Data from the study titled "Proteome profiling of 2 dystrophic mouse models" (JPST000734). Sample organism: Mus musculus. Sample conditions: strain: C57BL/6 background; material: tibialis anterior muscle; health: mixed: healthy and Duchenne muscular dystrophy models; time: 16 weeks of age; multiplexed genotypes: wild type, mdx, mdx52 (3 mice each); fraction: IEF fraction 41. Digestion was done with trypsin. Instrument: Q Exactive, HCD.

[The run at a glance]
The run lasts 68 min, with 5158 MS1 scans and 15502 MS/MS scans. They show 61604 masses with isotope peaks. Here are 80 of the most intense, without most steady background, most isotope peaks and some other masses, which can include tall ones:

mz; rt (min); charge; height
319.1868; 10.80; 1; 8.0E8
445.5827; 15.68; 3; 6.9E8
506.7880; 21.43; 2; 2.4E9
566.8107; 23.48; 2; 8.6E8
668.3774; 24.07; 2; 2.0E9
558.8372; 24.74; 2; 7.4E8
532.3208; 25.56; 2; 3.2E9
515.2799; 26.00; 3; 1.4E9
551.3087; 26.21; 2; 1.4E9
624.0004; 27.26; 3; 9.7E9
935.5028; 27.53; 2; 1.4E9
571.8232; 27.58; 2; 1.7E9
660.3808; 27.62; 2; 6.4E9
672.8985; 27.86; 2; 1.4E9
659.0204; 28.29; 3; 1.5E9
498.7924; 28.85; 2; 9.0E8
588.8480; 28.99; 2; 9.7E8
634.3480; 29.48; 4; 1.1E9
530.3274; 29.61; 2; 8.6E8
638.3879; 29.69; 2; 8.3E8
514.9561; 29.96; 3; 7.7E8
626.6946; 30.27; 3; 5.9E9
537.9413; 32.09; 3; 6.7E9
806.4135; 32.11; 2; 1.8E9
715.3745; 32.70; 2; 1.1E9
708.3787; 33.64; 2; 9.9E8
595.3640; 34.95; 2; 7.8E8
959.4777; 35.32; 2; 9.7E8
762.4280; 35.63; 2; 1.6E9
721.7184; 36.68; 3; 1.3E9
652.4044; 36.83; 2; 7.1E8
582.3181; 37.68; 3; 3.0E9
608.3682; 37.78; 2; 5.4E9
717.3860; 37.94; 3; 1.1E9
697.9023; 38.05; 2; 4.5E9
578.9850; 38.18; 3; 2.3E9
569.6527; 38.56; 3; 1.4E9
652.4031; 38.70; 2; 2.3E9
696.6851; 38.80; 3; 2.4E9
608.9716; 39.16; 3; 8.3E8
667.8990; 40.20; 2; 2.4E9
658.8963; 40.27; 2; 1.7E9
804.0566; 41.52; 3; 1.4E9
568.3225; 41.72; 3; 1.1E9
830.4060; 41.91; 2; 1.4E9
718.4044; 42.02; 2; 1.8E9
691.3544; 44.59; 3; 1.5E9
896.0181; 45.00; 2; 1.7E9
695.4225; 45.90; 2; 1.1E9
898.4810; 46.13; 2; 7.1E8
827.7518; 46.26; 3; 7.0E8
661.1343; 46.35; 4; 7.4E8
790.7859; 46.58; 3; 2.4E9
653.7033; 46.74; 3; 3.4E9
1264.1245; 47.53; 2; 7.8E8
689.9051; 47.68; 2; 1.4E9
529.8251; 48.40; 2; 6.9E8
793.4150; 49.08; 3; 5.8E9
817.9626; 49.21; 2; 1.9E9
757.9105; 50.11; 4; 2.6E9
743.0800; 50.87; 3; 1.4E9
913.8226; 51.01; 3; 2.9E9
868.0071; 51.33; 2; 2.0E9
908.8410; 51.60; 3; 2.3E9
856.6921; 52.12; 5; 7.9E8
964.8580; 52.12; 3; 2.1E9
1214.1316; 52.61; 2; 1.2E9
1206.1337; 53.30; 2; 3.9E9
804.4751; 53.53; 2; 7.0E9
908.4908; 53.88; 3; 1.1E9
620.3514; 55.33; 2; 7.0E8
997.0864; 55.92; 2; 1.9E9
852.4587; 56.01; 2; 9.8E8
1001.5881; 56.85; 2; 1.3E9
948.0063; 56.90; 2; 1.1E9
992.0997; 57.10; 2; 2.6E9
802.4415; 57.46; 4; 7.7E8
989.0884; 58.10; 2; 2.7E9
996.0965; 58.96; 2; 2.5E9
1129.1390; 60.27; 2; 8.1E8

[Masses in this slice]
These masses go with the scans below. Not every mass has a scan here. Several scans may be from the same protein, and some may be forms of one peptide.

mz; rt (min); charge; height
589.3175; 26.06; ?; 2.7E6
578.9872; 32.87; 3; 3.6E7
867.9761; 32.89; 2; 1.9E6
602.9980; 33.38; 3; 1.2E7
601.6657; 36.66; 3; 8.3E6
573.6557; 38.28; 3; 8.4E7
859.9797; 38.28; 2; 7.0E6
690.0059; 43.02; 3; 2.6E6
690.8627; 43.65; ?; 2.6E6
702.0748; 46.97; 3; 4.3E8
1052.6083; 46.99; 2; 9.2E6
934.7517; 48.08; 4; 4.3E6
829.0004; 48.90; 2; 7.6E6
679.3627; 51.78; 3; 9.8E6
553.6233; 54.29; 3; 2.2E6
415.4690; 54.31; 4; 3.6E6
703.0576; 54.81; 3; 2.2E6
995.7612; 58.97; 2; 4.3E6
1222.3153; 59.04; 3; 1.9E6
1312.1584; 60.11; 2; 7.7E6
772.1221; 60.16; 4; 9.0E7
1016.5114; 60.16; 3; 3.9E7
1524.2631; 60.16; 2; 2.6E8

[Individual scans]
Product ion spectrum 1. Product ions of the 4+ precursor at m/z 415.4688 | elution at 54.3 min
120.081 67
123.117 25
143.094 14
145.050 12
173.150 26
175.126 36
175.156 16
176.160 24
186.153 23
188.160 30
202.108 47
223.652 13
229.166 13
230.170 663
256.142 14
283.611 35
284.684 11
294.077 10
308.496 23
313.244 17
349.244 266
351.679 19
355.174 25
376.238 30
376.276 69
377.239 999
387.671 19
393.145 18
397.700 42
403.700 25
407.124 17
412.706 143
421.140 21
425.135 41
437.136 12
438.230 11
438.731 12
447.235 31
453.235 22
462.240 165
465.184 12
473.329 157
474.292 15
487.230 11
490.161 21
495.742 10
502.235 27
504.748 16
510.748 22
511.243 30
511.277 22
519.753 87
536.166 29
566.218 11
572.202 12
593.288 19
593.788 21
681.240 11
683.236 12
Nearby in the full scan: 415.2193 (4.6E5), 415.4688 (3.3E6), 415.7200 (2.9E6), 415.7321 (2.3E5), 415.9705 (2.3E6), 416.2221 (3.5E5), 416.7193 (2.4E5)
Peaks accounted for: 376.276 y1; 473.329 y2; 412.706 y5^2; 462.240 y6^2; 519.753 y7^2; 593.288 y8^2; 377.239 b1; 474.292 b2; 355.174 y4-H2O^2; 403.700 y5-H2O^2; 453.235 y6-H2O^2; 510.748 y7-H2O^2; 511.243 y7-NH3^2; 349.244 a1; 120.081 imm F; 230.170 tag ion; 593.788 y8^2 M+1
Rank 1: (tmt)-FPFDVPSEPK(tmt) plus a calcium ion in place of two protons (+37.947 Da), site not determined (prob. 90%)
Source protein: Titin (Ttn, A2ASS6)

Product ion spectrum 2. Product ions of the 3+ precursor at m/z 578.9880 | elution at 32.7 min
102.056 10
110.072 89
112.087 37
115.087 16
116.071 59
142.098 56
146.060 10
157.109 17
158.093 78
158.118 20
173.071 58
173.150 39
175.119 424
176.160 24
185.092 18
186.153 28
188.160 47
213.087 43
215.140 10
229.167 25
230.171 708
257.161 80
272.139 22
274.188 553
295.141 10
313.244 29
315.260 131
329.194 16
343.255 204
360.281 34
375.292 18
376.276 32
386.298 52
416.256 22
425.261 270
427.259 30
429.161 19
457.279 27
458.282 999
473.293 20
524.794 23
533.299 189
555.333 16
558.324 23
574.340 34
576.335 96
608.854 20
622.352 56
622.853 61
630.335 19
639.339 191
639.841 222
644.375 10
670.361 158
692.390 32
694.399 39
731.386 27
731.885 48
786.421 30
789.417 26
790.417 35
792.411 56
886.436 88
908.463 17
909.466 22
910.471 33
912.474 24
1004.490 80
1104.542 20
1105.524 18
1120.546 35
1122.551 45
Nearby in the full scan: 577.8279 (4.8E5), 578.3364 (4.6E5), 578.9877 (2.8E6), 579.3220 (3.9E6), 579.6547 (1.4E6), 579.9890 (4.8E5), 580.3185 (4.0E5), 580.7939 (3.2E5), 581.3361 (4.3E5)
Peaks accounted for: 175.119 y1; 274.188 y2; 425.261 y4^2; 533.299 y6^2; 639.339 y8^2; 343.255 b1; 458.282 b2; 555.333 b3; 670.361 b4; 886.436 b6; 622.352 b7^2; 731.386 b8^2; 157.109 y1-H2O; 158.093 y1-NH3; 257.161 y2-NH3; 630.335 y8-H2O^2; 315.260 a1; 185.092 DP-CO internal; 213.087 DP internal; 429.161 DPDT internal; 473.293 DK(tmt) internal; 574.340 TDK(tmt) internal; 576.335 K(tmt)W(diox) internal; 786.421 PDTDK(tmt) internal; 792.411 TDK(tmt)W(diox) internal; 1004.490 PDTDK(tmt)W(diox) internal; 112.087 imm R-NH3; 230.171 tag ion; 622.853 b7^2 M+1; 639.841 y8^2 M+1
Rank 1: (tmt)-LDPDTDK(tmt)W(diox)VR (prob. 90%)
Source protein: Titin (Ttn, A2ASS6)

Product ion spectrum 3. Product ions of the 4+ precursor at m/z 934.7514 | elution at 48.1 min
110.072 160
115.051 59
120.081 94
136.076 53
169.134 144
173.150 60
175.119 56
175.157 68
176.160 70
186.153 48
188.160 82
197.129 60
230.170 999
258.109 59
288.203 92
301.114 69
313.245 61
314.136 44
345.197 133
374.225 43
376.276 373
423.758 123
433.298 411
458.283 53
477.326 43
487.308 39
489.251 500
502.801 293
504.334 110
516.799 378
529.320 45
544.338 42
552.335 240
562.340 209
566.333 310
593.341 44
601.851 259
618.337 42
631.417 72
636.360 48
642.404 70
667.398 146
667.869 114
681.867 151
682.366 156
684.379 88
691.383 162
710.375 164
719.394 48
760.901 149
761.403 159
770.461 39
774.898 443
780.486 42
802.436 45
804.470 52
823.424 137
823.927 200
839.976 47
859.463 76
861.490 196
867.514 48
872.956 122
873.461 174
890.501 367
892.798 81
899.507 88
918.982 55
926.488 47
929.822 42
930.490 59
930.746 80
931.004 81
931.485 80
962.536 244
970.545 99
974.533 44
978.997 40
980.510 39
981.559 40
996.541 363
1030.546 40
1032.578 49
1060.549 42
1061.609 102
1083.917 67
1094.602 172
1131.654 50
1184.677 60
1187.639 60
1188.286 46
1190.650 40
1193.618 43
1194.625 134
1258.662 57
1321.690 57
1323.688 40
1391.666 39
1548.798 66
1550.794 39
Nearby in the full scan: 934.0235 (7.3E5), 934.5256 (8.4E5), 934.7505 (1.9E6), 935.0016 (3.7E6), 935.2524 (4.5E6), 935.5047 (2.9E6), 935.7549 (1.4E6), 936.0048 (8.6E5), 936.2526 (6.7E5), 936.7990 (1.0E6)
Peaks accounted for: 376.276 y1; 433.298 y2; 562.340 y3; 691.383 y4; 804.470 y5; 861.490 y6; 962.536 y7; 1061.609 y8; 1190.650 y9; 1321.690 y10; 839.976 y11^2; 890.501 y12^2; 996.541 y14^2; 1094.602 y16^2; 1187.639 y18^2; 374.225 b2; 489.251 b3; 423.758 b4^2; 516.799 b5^2; 1131.654 b6; 566.333 b6^2; 601.851 b7^2; 681.867 b8^2; 710.375 b9^2; 1548.798 b10; 774.898 b10^2; 823.424 b11^2; 872.956 b12^2; 978.997 b14^2; 1184.677 b7-H2O; 593.341 b7-NH3^2; 930.490 precursor-NH3^4; 169.134 PV-CO internal; 197.129 PV internal; 314.136 PDT internal; 719.394 TK(tmt)ME internal; 802.436 PDTK(tmt)M internal; 867.514 PVPDTK(tmt) internal; 230.170 tag ion; 682.366 b8^2 M+1; 823.927 b11^2 M+1; 873.461 b12^2 M+1; 930.746 precursor-NH3^4 M+1; 931.004 precursor-NH3^4 M+2
Rank 1: (tmt)-GSDK(tmt)WVAC(cam)GEPVPDTK(tmt)MEVTGLEEGK(tmt) (prob. 99%)
Source protein: Titin (Ttn, A2ASS6)

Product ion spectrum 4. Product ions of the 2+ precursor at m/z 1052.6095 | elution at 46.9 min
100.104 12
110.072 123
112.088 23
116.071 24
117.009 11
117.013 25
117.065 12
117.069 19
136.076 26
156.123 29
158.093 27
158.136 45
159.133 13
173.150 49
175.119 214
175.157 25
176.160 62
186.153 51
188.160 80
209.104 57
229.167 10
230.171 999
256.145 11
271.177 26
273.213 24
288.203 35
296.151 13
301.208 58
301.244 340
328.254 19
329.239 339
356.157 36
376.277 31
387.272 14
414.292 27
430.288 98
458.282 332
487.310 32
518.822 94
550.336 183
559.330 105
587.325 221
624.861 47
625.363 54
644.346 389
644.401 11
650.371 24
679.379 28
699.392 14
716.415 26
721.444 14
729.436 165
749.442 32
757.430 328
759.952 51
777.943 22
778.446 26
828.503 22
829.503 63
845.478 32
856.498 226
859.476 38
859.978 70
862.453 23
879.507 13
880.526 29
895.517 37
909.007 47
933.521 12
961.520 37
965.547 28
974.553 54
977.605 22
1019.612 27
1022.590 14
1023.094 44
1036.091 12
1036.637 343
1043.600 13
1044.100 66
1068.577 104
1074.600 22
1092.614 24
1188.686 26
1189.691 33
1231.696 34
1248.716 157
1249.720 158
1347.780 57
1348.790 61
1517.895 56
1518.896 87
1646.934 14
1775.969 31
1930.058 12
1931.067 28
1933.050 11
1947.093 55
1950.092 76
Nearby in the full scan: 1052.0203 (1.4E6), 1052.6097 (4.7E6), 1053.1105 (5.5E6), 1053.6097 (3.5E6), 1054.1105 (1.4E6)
Peaks accounted for: 175.119 y1; 288.203 y2; 387.272 y3; 550.336 y4; 679.379 y5; 1036.637 y6; 1248.716 y8; 624.861 y8^2; 1347.780 y9; 1517.895 y11; 1646.934 y12; 1775.969 y13; 329.239 b1; 458.282 b2; 587.325 b3; 644.346 b4; 757.430 b5; 856.498 b6; 1068.577 b8; 777.943 b10^2; 859.476 b11^2; 909.007 b12^2; 965.547 b13^2; 158.093 y1-NH3; 271.177 y2-NH3; 1019.612 y6-NH3; 1231.696 y8-NH3; 301.244 a1; 430.288 a2; 559.330 a3; 729.436 a5; 828.503 a6; 1043.600 precursor-H2O^2; 1044.100 precursor-NH3^2; 487.310 K(tmt)E internal; 650.371 K(tmt)EY internal; 699.392 PDK(tmt)E internal; 749.442 K(tmt)EYV internal; 862.453 PDK(tmt)EY internal; 961.520 PDK(tmt)EYV internal; 112.088 imm R-NH3; 136.076 imm Y; 230.171 tag ion; 625.363 y8^2 M+1; 778.446 b10^2 M+1; 859.978 b11^2 M+1; 1249.720 y8 M+1; 1348.790 y9 M+1; 1518.896 y11 M+1
Rank 1: (tmt)-VEEGIVPDK(tmt)EYVLR (prob. 99%)
Source protein: Titin (Ttn, A2ASS6)

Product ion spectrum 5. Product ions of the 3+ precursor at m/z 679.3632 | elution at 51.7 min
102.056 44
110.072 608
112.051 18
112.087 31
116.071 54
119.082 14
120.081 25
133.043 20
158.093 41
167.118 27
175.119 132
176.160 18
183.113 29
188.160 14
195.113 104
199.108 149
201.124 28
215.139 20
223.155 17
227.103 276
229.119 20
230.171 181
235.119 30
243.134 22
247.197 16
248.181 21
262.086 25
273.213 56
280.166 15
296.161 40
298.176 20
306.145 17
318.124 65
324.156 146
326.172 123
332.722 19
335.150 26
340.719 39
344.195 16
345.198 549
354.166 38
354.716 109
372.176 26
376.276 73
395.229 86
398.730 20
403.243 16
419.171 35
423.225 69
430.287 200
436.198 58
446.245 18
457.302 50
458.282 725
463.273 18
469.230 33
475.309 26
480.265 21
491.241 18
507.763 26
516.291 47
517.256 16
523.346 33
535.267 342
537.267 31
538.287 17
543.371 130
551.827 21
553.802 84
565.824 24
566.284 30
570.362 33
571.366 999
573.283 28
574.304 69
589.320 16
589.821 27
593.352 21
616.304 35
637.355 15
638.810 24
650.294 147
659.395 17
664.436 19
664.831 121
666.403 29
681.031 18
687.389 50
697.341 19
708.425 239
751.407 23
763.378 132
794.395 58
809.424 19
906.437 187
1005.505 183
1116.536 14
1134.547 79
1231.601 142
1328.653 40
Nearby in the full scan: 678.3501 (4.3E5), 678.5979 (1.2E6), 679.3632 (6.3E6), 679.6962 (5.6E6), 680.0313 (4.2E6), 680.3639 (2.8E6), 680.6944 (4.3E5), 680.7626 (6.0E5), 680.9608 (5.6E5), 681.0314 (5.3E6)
Peaks accounted for: 175.119 y1; 335.150 y2; 436.198 y3; 535.267 y4; 650.294 y5; 763.378 y6; 906.437 y7; 1005.505 y8; 1134.547 y9; 1231.601 y10; 616.304 y10^2; 1328.653 y11; 664.831 y11^2; 345.198 b1; 458.282 b2; 571.366 b3; 708.425 b4; 354.716 b4^2; 403.243 b5^2; 516.291 b7^2; 565.824 b8^2; 637.355 b9^2; 751.407 b11^2; 158.093 y1-NH3; 318.124 y2-NH3; 419.171 y3-NH3; 517.256 y4-H2O; 1116.536 y9-H2O; 430.287 a2; 543.371 a3; 167.118 PP-CO internal; 183.113 VT-H2O internal; 195.113 PP internal; 199.108 PE-CO internal; 201.124 VT internal; 215.139 VE(me)-CO internal; 227.103 PE internal; 229.119 EV internal; 235.119 HP internal; 243.134 VE(me) internal; 262.086 TC(cam) internal; 306.145 PPE-H2O internal; 324.156 PPE internal; 326.172 PEV internal; 354.166 EVE(me)-H2O internal; 372.176 EVE(me) internal; 423.225 PPEV internal; 469.230 PEVE(me) internal; 566.284 PPEVE(me) internal; 697.341 PEVE(me)LD internal; 102.056 imm E; 110.072 imm H; 112.087 imm R-NH3; 133.043 imm C(cam); 230.171 tag ion
Rank 1: (tmt)-DILHPPEVE(me)LDVTC(cam)R (prob. 90%)
Source protein: Titin (Ttn, A2ASS6)

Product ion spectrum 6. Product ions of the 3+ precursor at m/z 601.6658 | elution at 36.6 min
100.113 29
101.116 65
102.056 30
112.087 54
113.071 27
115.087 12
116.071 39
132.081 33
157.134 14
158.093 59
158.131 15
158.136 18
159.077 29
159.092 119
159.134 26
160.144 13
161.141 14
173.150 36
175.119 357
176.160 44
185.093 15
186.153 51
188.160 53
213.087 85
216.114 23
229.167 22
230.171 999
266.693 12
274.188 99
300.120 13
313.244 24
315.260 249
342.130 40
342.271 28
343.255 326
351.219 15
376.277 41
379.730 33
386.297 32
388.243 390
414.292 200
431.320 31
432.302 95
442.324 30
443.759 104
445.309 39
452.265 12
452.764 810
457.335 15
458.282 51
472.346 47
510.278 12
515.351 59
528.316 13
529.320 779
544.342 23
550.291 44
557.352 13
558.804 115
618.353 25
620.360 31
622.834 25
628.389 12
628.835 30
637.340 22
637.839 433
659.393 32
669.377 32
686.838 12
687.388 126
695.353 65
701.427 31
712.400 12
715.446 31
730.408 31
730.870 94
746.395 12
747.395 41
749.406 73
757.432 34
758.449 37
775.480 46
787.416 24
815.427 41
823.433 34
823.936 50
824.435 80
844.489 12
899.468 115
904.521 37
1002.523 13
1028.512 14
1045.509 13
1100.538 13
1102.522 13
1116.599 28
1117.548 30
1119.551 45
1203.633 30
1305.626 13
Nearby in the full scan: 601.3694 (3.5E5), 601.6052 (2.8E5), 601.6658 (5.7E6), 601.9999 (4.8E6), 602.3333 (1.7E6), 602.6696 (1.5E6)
Peaks accounted for: 175.119 y1; 266.693 y2^2; 775.480 y4; 388.243 y4^2; 904.521 y5; 452.764 y5^2; 510.278 y6^2; 1116.599 y7; 558.804 y7^2; 1203.633 y8; 637.839 y9^2; 695.353 y10^2; 730.870 y11^2; 343.255 b1; 414.292 b2; 529.320 b3; 687.388 b5; 899.468 b7; 1028.512 b8; 158.093 y1-NH3; 515.351 y2-NH3; 701.427 y3-NH3; 351.219 y3-NH3^2; 758.449 y4-NH3; 379.730 y4-NH3^2; 443.759 y5-H2O^2; 1002.523 y6-NH3; 550.291 y7-NH3^2; 628.835 y9-H2O^2; 686.838 y10-NH3^2; 669.377 b5-H2O; 315.260 a1; 386.297 a2; 659.393 a5; 159.077 AS internal; 185.093 SP internal; 213.087 PD internal; 300.120 SPD internal; 342.130 PDE internal; 544.342 WK(tmt) internal; 730.408 EGWK(tmt) internal; 102.056 imm E; 112.087 imm R-NH3; 159.092 imm W; 230.171 tag ion
Rank 1: (tmt)-IADASPDEGWK(tmt)R (prob. 99%)
Source protein: Titin (Ttn, A2ASS6)

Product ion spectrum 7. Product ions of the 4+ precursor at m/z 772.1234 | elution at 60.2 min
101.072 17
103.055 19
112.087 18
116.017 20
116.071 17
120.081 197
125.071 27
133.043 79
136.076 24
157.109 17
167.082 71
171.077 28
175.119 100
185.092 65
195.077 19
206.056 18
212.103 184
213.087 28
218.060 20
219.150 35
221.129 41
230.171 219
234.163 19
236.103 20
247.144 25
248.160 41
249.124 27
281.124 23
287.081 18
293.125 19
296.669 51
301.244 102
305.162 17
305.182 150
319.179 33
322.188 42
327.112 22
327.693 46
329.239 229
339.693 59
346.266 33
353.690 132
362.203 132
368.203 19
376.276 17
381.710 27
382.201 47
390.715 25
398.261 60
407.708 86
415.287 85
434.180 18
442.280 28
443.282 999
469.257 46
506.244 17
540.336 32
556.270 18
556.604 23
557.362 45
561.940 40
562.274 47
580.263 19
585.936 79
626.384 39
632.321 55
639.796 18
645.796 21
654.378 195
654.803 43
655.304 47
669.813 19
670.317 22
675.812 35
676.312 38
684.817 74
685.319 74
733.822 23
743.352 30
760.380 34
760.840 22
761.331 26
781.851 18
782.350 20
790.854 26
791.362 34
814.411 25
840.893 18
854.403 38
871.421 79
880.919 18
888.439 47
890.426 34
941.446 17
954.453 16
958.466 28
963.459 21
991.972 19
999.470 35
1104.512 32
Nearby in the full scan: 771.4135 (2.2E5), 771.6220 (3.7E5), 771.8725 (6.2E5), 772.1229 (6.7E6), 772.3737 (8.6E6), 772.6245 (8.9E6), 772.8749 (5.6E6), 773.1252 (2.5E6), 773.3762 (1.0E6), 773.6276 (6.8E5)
Peaks accounted for: 175.119 y1; 322.188 y2; 469.257 y3; 632.321 y4; 760.380 y5; 888.439 y6; 1104.512 y8; 963.459 y15^2; 329.239 b1; 443.282 b2; 540.336 b3; 654.378 b4; 814.411 b5; 958.466 b7; 157.109 y1-H2O; 305.162 y2-NH3; 743.352 y5-NH3; 999.470 y7-H2O; 733.822 y11-NH3^2; 781.851 y12-H2O^2; 782.350 y12-NH3^2; 880.919 y14-H2O^2; 954.453 y15-H2O^2; 854.403 b6-NH3; 301.244 a1; 415.287 a2; 626.384 a4; 212.103 NP internal; 218.060 C(cam)G internal; 219.150 FV-CO internal; 221.129 TF-CO internal; 247.144 FV internal; 249.124 TF internal; 101.072 imm Q; 112.087 imm R-NH3; 120.081 imm F; 133.043 imm C(cam); 136.076 imm Y; 230.171 tag ion
Rank 1: (tmt)-VNPNC(cam)GSTTFVVPDLISEQQYFFR with a potassium ion in place of a proton (+37.956 Da); the site is not settled (prob. 90%)
Source protein: Titin (Ttn, A2ASS6)

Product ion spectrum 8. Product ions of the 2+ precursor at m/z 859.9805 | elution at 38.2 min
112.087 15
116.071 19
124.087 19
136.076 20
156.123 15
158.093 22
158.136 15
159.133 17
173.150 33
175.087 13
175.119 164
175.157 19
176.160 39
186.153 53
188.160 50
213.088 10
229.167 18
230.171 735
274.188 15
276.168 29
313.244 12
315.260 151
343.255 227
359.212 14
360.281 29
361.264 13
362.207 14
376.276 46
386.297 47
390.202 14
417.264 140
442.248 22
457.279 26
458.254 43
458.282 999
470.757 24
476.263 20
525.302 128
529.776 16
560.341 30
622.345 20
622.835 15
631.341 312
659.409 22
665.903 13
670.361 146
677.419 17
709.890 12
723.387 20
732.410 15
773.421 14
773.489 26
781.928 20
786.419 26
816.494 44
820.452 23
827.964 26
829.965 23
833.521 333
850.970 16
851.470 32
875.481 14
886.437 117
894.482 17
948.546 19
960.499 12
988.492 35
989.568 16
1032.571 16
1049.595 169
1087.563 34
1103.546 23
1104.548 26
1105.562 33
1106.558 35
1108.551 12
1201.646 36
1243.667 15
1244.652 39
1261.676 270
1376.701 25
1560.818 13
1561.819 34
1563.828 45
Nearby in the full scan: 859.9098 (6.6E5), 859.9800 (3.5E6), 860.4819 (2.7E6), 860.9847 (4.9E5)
Compared with scan 2, the neutral mass is about 16.00 Da lighter. Recurring here: that scan's b1, b2, b4, b6, y1 and y2. Moved by the same mass, divided by the ion's charge: that scan's b8^2 to 723.387, y6^2 to 525.302, y8^2 to 631.341.
Peaks accounted for: 175.119 y1; 274.188 y2; 476.263 y3; 833.521 y4; 948.546 y5; 1049.595 y6; 525.302 y6^2; 1261.676 y8; 631.341 y8^2; 1376.701 y9; 343.255 b1; 458.282 b2; 670.361 b4; 886.437 b6; 723.387 b8^2; 158.093 y1-NH3; 458.254 y3-H2O; 816.494 y4-NH3; 1032.571 y6-NH3; 1243.667 y8-H2O; 1244.652 y8-NH3; 315.260 a1; 850.970 precursor-H2O^2; 851.470 precursor-NH3^2; 213.088 DP internal; 560.341 K(tmt)W(ox) internal; 659.409 K(tmt)W(ox)V internal; 786.419 PDTDK(tmt) internal; 988.492 PDTDK(tmt)W(ox) internal; 112.087 imm R-NH3; 230.171 tag ion
Rank 1: (tmt)-LDPDTDK(tmt)W(ox)VR (prob. 90%)
Source protein: Titin (Ttn, A2ASS6)

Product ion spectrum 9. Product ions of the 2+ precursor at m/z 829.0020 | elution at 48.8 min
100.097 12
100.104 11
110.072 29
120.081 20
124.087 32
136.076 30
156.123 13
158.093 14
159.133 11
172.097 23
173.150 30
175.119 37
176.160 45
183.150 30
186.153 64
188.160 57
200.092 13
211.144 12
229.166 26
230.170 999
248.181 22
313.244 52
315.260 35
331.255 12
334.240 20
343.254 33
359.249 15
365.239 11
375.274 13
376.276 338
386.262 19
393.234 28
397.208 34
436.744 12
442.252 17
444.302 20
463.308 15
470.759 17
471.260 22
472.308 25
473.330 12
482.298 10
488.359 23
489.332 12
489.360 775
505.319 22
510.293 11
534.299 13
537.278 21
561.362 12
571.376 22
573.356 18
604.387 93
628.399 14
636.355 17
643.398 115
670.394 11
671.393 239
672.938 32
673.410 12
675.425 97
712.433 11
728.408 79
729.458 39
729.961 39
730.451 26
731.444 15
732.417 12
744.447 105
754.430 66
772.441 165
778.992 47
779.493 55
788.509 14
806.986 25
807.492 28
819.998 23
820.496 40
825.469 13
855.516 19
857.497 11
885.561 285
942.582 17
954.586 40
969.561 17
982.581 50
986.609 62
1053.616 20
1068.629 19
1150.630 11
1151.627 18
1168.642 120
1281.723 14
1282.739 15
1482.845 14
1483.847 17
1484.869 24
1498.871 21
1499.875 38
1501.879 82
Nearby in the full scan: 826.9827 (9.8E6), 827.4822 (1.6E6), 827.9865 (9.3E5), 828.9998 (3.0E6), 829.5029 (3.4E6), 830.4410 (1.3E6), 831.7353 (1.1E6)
Peaks accounted for: 376.276 y1; 489.360 y2; 604.387 y3; 675.425 y4; 788.509 y5; 885.561 y6; 986.609 y7; 671.393 b3; 772.441 b4; 982.581 b6; 1053.616 b7; 1168.642 b8; 1281.723 b9; 359.249 y1-NH3; 754.430 b4-H2O; 1150.630 b8-H2O; 643.398 a3; 744.447 a4; 954.586 a6; 819.998 precursor-H2O^2; 183.150 PI-CO internal; 211.144 PI internal; 397.208 PIAD internal; 510.293 PIADL internal; 230.170 tag ion; 820.496 precursor-H2O^2 M+1
Rank 1: (tmt)-VNK(succ)TPIADLK(tmt) (prob. 90%)
Source protein: Titin (Ttn, A2ASS6)

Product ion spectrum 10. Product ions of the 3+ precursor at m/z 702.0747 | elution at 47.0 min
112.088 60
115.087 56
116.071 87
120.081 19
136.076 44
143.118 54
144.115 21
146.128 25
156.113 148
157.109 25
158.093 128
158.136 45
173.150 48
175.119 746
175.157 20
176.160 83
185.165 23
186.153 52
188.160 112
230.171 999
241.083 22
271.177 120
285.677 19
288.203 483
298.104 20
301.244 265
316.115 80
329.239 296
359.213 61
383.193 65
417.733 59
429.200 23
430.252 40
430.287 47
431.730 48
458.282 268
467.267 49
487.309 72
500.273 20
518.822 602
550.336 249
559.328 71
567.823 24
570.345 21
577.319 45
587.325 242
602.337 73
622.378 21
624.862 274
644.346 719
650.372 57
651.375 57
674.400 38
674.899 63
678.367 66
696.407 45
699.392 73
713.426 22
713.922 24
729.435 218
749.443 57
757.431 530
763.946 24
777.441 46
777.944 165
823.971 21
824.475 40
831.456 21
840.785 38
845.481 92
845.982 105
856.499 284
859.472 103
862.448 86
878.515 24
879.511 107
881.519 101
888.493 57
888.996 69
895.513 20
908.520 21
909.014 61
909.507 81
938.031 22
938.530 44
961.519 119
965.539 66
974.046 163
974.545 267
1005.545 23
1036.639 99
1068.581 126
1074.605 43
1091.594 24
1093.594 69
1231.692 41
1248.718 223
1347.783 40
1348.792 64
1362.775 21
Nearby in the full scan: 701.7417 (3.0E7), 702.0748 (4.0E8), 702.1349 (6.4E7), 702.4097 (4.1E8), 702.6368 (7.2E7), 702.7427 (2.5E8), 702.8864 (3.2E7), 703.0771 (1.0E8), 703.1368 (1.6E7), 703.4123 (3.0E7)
The same neutral mass as scan 4, at another charge and at about the same time. Shared peaks include scan 4's b12^2, y1, y2, y4, y6, y8, y8^2 and y9.
Peaks accounted for: 175.119 y1; 288.203 y2; 550.336 y4; 1036.639 y6; 518.822 y6^2; 1248.718 y8; 624.862 y8^2; 1347.783 y9; 674.400 y9^2; 823.971 y12^2; 888.493 y13^2; 329.239 b1; 458.282 b2; 587.325 b3; 644.346 b4; 757.431 b5; 856.499 b6; 1068.581 b8; 713.426 b9^2; 777.944 b10^2; 859.472 b11^2; 909.014 b12^2; 157.109 y1-H2O; 158.093 y1-NH3; 271.177 y2-NH3; 567.823 y7-NH3^2; 1231.692 y8-NH3; 301.244 a1; 430.287 a2; 559.328 a3; 729.435 a5; 298.104 EEG-H2O internal; 316.115 EEG internal; 429.200 EEGI internal; 487.309 K(tmt)E internal; 570.345 PDK(tmt) internal; 602.337 DK(tmt)E internal; 650.372 K(tmt)EY internal; 699.392 PDK(tmt)E internal; 749.443 K(tmt)EYV internal; 862.448 PDK(tmt)EY internal; 961.519 PDK(tmt)EYV internal; 112.088 imm R-NH3; 136.076 imm Y; 230.171 tag ion; 674.899 y9^2 M+1; 713.922 b9^2 M+1; 824.475 y12^2 M+1; 888.996 y13^2 M+1; 1348.792 y9 M+1
Rank 1: (tmt)-VEEGIVPDK(tmt)EYVLR (prob. 99%)
Source protein: Titin (Ttn, A2ASS6)
Likely also present: (tmt)-EAFTVIDQNRDGIIDK(tmt)EDLR, charge 4, m/z 702.13; its peaks: 430.252 b2; 577.319 b3; 678.367 b4; 777.441 b5; 1005.545 b7

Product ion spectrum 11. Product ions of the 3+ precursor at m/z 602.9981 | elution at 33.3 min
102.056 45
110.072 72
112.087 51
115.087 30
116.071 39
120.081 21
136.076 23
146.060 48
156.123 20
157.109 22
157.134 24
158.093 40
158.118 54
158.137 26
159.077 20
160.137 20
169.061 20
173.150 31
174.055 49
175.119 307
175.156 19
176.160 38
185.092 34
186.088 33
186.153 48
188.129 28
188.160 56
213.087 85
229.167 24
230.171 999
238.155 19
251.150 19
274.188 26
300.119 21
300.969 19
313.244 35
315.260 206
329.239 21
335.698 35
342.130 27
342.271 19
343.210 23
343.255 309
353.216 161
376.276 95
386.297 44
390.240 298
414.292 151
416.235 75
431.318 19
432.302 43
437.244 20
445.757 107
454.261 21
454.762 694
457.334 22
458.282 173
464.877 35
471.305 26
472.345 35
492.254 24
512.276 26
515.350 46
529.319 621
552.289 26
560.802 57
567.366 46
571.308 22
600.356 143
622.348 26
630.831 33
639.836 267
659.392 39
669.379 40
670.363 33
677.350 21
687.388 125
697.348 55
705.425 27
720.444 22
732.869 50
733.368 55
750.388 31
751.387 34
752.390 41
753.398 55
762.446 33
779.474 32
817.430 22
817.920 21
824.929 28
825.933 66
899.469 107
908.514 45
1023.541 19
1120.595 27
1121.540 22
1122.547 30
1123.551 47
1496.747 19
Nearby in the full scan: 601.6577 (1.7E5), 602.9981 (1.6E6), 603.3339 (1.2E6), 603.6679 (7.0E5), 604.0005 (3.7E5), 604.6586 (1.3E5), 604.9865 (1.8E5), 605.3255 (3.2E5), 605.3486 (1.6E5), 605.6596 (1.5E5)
Compared with scan 6, the neutral mass is about 4.00 Da heavier. Shared peaks include that scan's b1, b2, b3, b5, b7 and y1. Moved by the same mass, divided by the ion's charge: scan 6's y4 to 779.474, y4^2 to 390.240, y5 to 908.514, y5^2 to 454.762, y6^2 to 512.276.
Peaks accounted for: 175.119 y1; 779.474 y4; 390.240 y4^2; 908.514 y5; 454.762 y5^2; 1023.541 y6; 512.276 y6^2; 1120.595 y7; 560.802 y7^2; 639.836 y9^2; 697.348 y10^2; 732.869 y11^2; 343.255 b1; 414.292 b2; 529.319 b3; 600.356 b4; 687.388 b5; 899.469 b7; 157.109 y1-H2O; 158.093 y1-NH3; 515.350 y2-NH3; 705.425 y3-NH3; 353.216 y3-NH3^2; 762.446 y4-NH3; 445.757 y5-H2O^2; 552.289 y7-NH3^2; 630.831 y9-H2O^2; 669.379 b5-H2O; 315.260 a1; 386.297 a2; 659.392 a5; 159.077 AS internal; 185.092 SP internal; 213.087 PD internal; 300.119 SPD internal; 342.130 PDE internal; 102.056 imm E; 112.087 imm R-NH3; 230.171 tag ion; 733.368 y11^2 M+1
Rank 1: (tmt)-IADASPDEGW(kyn)K(tmt)R (prob. 90%)
Source protein: Titin (Ttn, A2ASS6)

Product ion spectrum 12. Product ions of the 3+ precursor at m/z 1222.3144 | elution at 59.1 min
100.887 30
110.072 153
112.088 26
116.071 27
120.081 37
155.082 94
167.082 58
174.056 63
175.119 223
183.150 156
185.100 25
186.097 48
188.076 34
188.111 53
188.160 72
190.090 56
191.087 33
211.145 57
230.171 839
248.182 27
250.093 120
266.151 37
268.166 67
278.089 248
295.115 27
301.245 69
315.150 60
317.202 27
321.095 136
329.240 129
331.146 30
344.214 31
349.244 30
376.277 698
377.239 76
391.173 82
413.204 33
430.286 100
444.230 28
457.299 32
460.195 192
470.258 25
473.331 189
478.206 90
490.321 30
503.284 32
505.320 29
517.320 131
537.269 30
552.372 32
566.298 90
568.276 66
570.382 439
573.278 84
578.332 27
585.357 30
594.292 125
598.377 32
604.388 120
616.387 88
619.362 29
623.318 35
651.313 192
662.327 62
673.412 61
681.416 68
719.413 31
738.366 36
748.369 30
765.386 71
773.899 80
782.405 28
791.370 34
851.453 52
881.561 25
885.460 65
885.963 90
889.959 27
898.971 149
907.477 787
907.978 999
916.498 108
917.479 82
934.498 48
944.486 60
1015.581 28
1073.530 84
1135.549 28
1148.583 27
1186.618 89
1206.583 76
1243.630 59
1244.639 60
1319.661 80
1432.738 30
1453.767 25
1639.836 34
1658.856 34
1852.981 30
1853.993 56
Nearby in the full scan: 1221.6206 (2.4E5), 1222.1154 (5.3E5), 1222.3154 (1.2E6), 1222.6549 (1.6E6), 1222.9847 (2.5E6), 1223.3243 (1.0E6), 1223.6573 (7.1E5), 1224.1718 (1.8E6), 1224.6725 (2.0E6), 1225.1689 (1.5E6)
Peaks accounted for: 175.119 y1; 568.276 y4; 782.405 y6; 773.899 y13^2; 907.477 y16^2; 377.239 b1; 594.292 b3; 651.313 b4; 748.369 b5; 944.486 b7; 1073.530 b8; 1186.618 b9; 1243.630 b10; 1453.767 b12; 765.386 y6-NH3; 898.971 y16-NH3^2; 349.244 a1; 566.298 a3; 623.318 a4; 916.498 a7; 268.166 IGP internal; 112.088 imm R-NH3; 120.081 imm F; 230.171 tag ion; 907.978 y16^2 M+1; 1244.639 b10 M+1
Rank 1: (tmt)-FGC(cam)GPPVEIGPILAVDPLGPPTSPERLTYTER (prob. 90%)
Source protein: Titin (Ttn, A2ASS6)

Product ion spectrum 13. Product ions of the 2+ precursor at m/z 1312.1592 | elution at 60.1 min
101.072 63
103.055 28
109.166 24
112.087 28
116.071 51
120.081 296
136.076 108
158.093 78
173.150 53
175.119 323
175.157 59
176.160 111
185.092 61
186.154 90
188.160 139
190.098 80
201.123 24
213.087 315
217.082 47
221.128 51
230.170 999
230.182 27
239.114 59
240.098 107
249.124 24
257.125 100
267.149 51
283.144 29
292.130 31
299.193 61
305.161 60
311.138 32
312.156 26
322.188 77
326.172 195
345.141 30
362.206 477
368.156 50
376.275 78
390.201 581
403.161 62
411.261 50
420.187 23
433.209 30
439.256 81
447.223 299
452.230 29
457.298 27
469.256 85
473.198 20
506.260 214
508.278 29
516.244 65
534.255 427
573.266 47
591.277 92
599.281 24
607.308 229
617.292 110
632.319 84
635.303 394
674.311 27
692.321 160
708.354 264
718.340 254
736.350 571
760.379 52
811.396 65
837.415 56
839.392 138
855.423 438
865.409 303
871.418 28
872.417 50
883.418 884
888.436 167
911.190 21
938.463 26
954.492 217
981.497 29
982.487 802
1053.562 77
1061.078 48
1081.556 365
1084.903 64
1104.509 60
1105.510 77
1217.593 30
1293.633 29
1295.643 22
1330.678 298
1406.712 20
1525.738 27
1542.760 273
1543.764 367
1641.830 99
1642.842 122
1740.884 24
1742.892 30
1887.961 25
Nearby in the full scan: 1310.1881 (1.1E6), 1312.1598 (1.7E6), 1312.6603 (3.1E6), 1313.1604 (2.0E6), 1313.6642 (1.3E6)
Against scan 7, the neutral mass is about 462.16 Da lighter. Shared peaks include that scan's y1, y2, y3, y4, y5, y6 and y8.
Peaks accounted for: 175.119 y1; 322.188 y2; 469.256 y3; 632.319 y4; 760.379 y5; 888.436 y6; 1104.509 y8; 1217.593 y9; 1330.678 y10; 1542.760 y12; 1641.830 y13; 1740.884 y14; 1887.961 y15; 390.201 b1; 447.223 b2; 534.255 b3; 635.303 b4; 736.350 b5; 883.418 b6; 982.487 b7; 1081.556 b8; 1293.633 b10; 1406.712 b11; 158.093 y1-NH3; 305.161 y2-NH3; 452.230 y3-NH3; 871.418 y6-NH3; 1525.738 y12-NH3; 516.244 b3-H2O; 617.292 b4-H2O; 718.340 b5-H2O; 865.409 b6-H2O; 362.206 a1; 506.260 a3; 607.308 a4; 708.354 a5; 855.423 a6; 954.492 a7; 1053.562 a8; 185.092 PD-CO internal; 201.123 IS internal; 213.087 PD internal; 217.082 SE internal; 221.128 TF-CO internal; 249.124 TF internal; 257.125 QQ internal; 283.144 YF-CO internal; 292.130 QY internal; 311.138 YF internal; 312.156 VPD internal; 326.172 PDL internal; 345.141 SEQ internal; 420.187 QQY internal; 439.256 PDLI internal; 473.198 SEQQ internal; 101.072 imm Q; 112.087 imm R-NH3; 120.081 imm F; 136.076 imm Y; 230.170 tag ion; 1105.510 y8 M+1; 1543.764 y12 M+1; 1642.842 y13 M+1
Rank 1: (tmt)-C(cam)GSTTFVVPDLISEQQYFFR (prob. 99%)
Source protein: Titin (Ttn, A2ASS6)

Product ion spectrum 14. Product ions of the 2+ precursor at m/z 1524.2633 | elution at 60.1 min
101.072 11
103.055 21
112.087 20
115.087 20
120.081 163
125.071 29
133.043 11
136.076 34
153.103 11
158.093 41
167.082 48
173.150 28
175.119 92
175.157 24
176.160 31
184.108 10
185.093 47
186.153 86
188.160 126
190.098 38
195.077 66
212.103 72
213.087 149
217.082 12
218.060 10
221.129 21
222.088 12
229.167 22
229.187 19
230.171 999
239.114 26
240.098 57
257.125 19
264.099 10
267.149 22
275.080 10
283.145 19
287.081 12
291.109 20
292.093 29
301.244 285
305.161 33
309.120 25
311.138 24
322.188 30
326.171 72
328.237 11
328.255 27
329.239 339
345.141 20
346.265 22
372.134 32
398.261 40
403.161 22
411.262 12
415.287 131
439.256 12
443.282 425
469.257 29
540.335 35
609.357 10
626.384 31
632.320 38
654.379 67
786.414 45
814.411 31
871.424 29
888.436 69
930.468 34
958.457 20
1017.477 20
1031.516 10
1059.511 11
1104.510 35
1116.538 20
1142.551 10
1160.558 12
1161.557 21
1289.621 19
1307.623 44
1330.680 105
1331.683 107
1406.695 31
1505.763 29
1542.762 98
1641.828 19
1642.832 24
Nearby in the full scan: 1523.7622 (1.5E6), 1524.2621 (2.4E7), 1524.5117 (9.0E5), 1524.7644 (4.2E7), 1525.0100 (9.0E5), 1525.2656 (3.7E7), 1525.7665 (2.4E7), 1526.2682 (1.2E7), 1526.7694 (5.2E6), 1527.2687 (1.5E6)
Compared with scan 7, this peptide measures about 37.95 Da lighter. The peaks in common include that scan's b5, b7, y1, y2, y3, y4, y6 and y8.
Peaks accounted for: 175.119 y1; 322.188 y2; 469.257 y3; 632.320 y4; 888.436 y6; 1017.477 y7; 1104.510 y8; 1330.680 y10; 1542.762 y12; 1641.828 y13; 329.239 b1; 443.282 b2; 540.335 b3; 654.379 b4; 814.411 b5; 871.424 b6; 958.457 b7; 1059.511 b8; 1160.558 b9; 1307.623 b10; 1406.695 b11; 1505.763 b12; 158.093 y1-NH3; 305.161 y2-NH3; 1142.551 b9-H2O; 1289.621 b10-H2O; 301.244 a1; 415.287 a2; 626.384 a4; 786.414 a5; 930.468 a7; 1031.516 a8; 184.108 NP-CO internal; 185.093 PD-CO internal; 212.103 NP internal; 213.087 PD internal; 217.082 SE internal; 218.060 C(cam)G internal; 257.125 QQ internal; 275.080 NC(cam) internal; 283.145 YF-CO internal; 311.138 YF internal; 326.171 PDL internal; 345.141 SEQ internal; 372.134 PNC(cam) internal; 439.256 PDLI internal; 101.072 imm Q; 112.087 imm R-NH3; 120.081 imm F; 133.043 imm C(cam); 136.076 imm Y; 230.171 tag ion; 1331.683 y10 M+1; 1642.832 y13 M+1
Rank 1: (tmt)-VNPNC(cam)GSTTFVVPDLISEQQYFFR (prob. 99%)
Source protein: Titin (Ttn, A2ASS6)

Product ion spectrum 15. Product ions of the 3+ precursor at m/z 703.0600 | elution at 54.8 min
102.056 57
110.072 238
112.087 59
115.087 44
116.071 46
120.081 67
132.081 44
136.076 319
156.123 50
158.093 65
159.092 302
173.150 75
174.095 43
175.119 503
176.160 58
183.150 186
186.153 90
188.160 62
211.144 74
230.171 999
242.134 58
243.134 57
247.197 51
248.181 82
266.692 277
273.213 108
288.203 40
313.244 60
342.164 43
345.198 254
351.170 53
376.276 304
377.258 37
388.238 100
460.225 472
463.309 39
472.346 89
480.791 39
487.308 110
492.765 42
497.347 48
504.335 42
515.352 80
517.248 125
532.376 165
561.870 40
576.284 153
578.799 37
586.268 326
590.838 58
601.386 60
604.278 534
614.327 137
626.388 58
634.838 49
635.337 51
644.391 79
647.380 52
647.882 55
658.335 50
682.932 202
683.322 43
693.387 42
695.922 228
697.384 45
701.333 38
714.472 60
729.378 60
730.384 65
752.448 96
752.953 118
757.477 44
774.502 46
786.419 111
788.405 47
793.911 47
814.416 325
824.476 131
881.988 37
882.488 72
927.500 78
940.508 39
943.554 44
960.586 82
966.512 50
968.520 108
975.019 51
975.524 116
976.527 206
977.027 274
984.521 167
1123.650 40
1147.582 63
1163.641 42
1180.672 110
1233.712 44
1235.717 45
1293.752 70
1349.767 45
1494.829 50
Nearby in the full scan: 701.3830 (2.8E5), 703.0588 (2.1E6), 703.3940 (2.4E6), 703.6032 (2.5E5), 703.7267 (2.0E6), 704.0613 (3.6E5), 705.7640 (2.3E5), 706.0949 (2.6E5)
Peaks accounted for: 175.119 y1; 532.376 y2; 266.692 y2^2; 774.502 y4; 960.586 y5; 480.791 y5^2; 1123.650 y6; 1180.672 y7; 590.838 y7^2; 1293.752 y8; 647.380 y8^2; 752.448 y10^2; 824.476 y12^2; 881.988 y13^2; 345.198 b1; 460.225 b2; 517.248 b3; 604.278 b4; 701.333 b5; 814.416 b6; 927.500 b7; 984.521 b8; 1147.582 b9; 158.093 y1-NH3; 515.352 y2-NH3; 644.391 y3-NH3; 757.477 y4-NH3; 943.554 y5-NH3; 1163.641 y7-NH3; 586.268 b4-H2O; 683.322 b5-H2O; 966.512 b8-H2O; 576.284 a4; 786.419 a6; 697.384 precursor-NH3^3; 183.150 PI-CO internal; 211.144 PI internal; 243.134 LE internal; 487.308 EK(tmt) internal; 102.056 imm E; 112.087 imm R-NH3; 136.076 imm Y; 159.092 imm W; 230.171 tag ion; 647.882 y8^2 M+1; 752.953 y10^2 M+1; 882.488 y13^2 M+1
Rank 1: (tmt)-DN(deam)GSPILGYWLEK(tmt)R (prob. 99%)
Source protein: Titin (Ttn, A2ASS6)

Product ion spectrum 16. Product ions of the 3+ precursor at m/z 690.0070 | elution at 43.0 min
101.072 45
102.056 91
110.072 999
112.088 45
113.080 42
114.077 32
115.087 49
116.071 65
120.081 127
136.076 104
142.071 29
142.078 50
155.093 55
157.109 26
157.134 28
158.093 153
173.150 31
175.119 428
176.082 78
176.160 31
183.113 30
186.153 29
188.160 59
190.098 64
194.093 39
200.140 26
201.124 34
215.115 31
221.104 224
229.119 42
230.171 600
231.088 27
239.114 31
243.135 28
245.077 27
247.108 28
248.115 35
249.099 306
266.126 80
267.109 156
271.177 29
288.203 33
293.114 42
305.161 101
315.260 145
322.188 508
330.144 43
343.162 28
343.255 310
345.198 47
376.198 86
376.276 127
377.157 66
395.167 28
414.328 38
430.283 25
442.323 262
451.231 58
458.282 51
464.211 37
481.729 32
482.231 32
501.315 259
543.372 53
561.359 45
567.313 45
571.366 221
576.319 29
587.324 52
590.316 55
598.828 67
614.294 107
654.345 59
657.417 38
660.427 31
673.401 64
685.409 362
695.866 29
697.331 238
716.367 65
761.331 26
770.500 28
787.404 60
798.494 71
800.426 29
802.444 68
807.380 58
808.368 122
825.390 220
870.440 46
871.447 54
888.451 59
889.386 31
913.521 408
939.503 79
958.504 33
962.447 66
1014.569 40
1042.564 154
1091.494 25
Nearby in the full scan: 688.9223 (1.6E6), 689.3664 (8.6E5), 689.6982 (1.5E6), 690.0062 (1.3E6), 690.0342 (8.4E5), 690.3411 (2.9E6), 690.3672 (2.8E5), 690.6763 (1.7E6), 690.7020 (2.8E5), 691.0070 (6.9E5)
Peaks accounted for: 175.119 y1; 322.188 y2; 451.231 y3; 614.294 y4; 761.331 y5; 889.386 y6; 343.255 b1; 442.323 b2; 571.366 b3; 685.409 b4; 798.494 b5; 913.521 b6; 1042.564 b7; 590.316 b8^2; 654.345 b9^2; 157.109 y1-H2O; 158.093 y1-NH3; 305.161 y2-NH3; 697.331 y5-CH4SO; 825.390 y6-CH4SO; 962.447 y7-CH4SO; 1091.494 y8-CH4SO; 315.260 a1; 414.328 a2; 543.372 a3; 657.417 a4; 770.500 a5; 1014.569 a7; 201.124 VE-CO internal; 229.119 VE internal; 239.114 EH-CO internal; 245.077 DE internal; 249.099 EH-H2O internal; 266.126 HQ internal; 267.109 EH internal; 293.114 YE internal; 343.162 VEN internal; 377.157 EHQ-H2O internal; 395.167 EHQ internal; 101.072 imm Q; 102.056 imm E; 110.072 imm H; 112.088 imm R-NH3; 120.081 imm F; 136.076 imm Y; 230.171 tag ion
Rank 1: (tmt)-LVENLDEHQM(ox)YEFR (prob. 99%)
Source protein: Titin (Ttn, A2ASS6)

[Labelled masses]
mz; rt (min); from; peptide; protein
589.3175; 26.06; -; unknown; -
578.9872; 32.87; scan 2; (tmt)-LDPDTDK(tmt)W(diox)VR; Ttn
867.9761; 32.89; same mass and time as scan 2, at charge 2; (tmt)-LDPDTDK(tmt)W(diox)VR; Ttn
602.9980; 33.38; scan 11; (tmt)-IADASPDEGW(kyn)K(tmt)R; Ttn
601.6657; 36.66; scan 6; (tmt)-IADASPDEGWK(tmt)R; Ttn
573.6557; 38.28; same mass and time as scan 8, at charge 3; (tmt)-LDPDTDK(tmt)W(ox)VR; Ttn
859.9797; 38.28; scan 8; (tmt)-LDPDTDK(tmt)W(ox)VR; Ttn
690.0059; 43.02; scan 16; (tmt)-LVENLDEHQM(ox)YEFR; Ttn
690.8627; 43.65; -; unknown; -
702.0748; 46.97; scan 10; (tmt)-VEEGIVPDK(tmt)EYVLR; Ttn
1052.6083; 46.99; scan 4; (tmt)-VEEGIVPDK(tmt)EYVLR; Ttn
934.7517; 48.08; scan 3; (tmt)-GSDK(tmt)WVAC(cam)GEPVPDTK(tmt)MEVTGLEEGK(tmt); Ttn
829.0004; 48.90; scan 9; (tmt)-VNK(succ)TPIADLK(tmt); Ttn
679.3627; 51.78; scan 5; (tmt)-DILHPPEVE(me)LDVTC(cam)R; Ttn
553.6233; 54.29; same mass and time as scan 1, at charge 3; (tmt)-FPFDVPSEPK(tmt) with a calcium ion in place of two protons (+37.947 Da) (unlocalised); Ttn
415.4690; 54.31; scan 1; (tmt)-FPFDVPSEPK(tmt) and a calcium ion in place of two protons (+37.947 Da), position not fixed by the fragments; Ttn
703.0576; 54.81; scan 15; (tmt)-DN(deam)GSPILGYWLEK(tmt)R; Ttn
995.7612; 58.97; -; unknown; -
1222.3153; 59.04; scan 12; (tmt)-FGC(cam)GPPVEIGPILAVDPLGPPTSPERLTYTER; Ttn
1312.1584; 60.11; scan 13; (tmt)-C(cam)GSTTFVVPDLISEQQYFFR; Ttn
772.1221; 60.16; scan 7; (tmt)-VNPNC(cam)GSTTFVVPDLISEQQYFFR with a potassium ion in place of a proton (+37.956 Da); the site is not settled; Ttn
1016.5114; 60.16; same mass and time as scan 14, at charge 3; (tmt)-VNPNC(cam)GSTTFVVPDLISEQQYFFR; Ttn
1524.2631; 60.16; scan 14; (tmt)-VNPNC(cam)GSTTFVVPDLISEQQYFFR; Ttn

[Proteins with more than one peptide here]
- Scans 1, 2, 3, 4, 5, 6, 7, 8, 9, 10, 11, 12, 13, 14, 15 and 16: 12 peptides of Titin (Ttn, A2ASS6). These scans cover residues 15419-15444, 15711-15720, 16135-16148, 16717-16730, 17064-17095, 17144-17157, 17750-17773, 19541-19550, 19690-19704, 20328-20339 and 20876-20885 of its 35213 residues.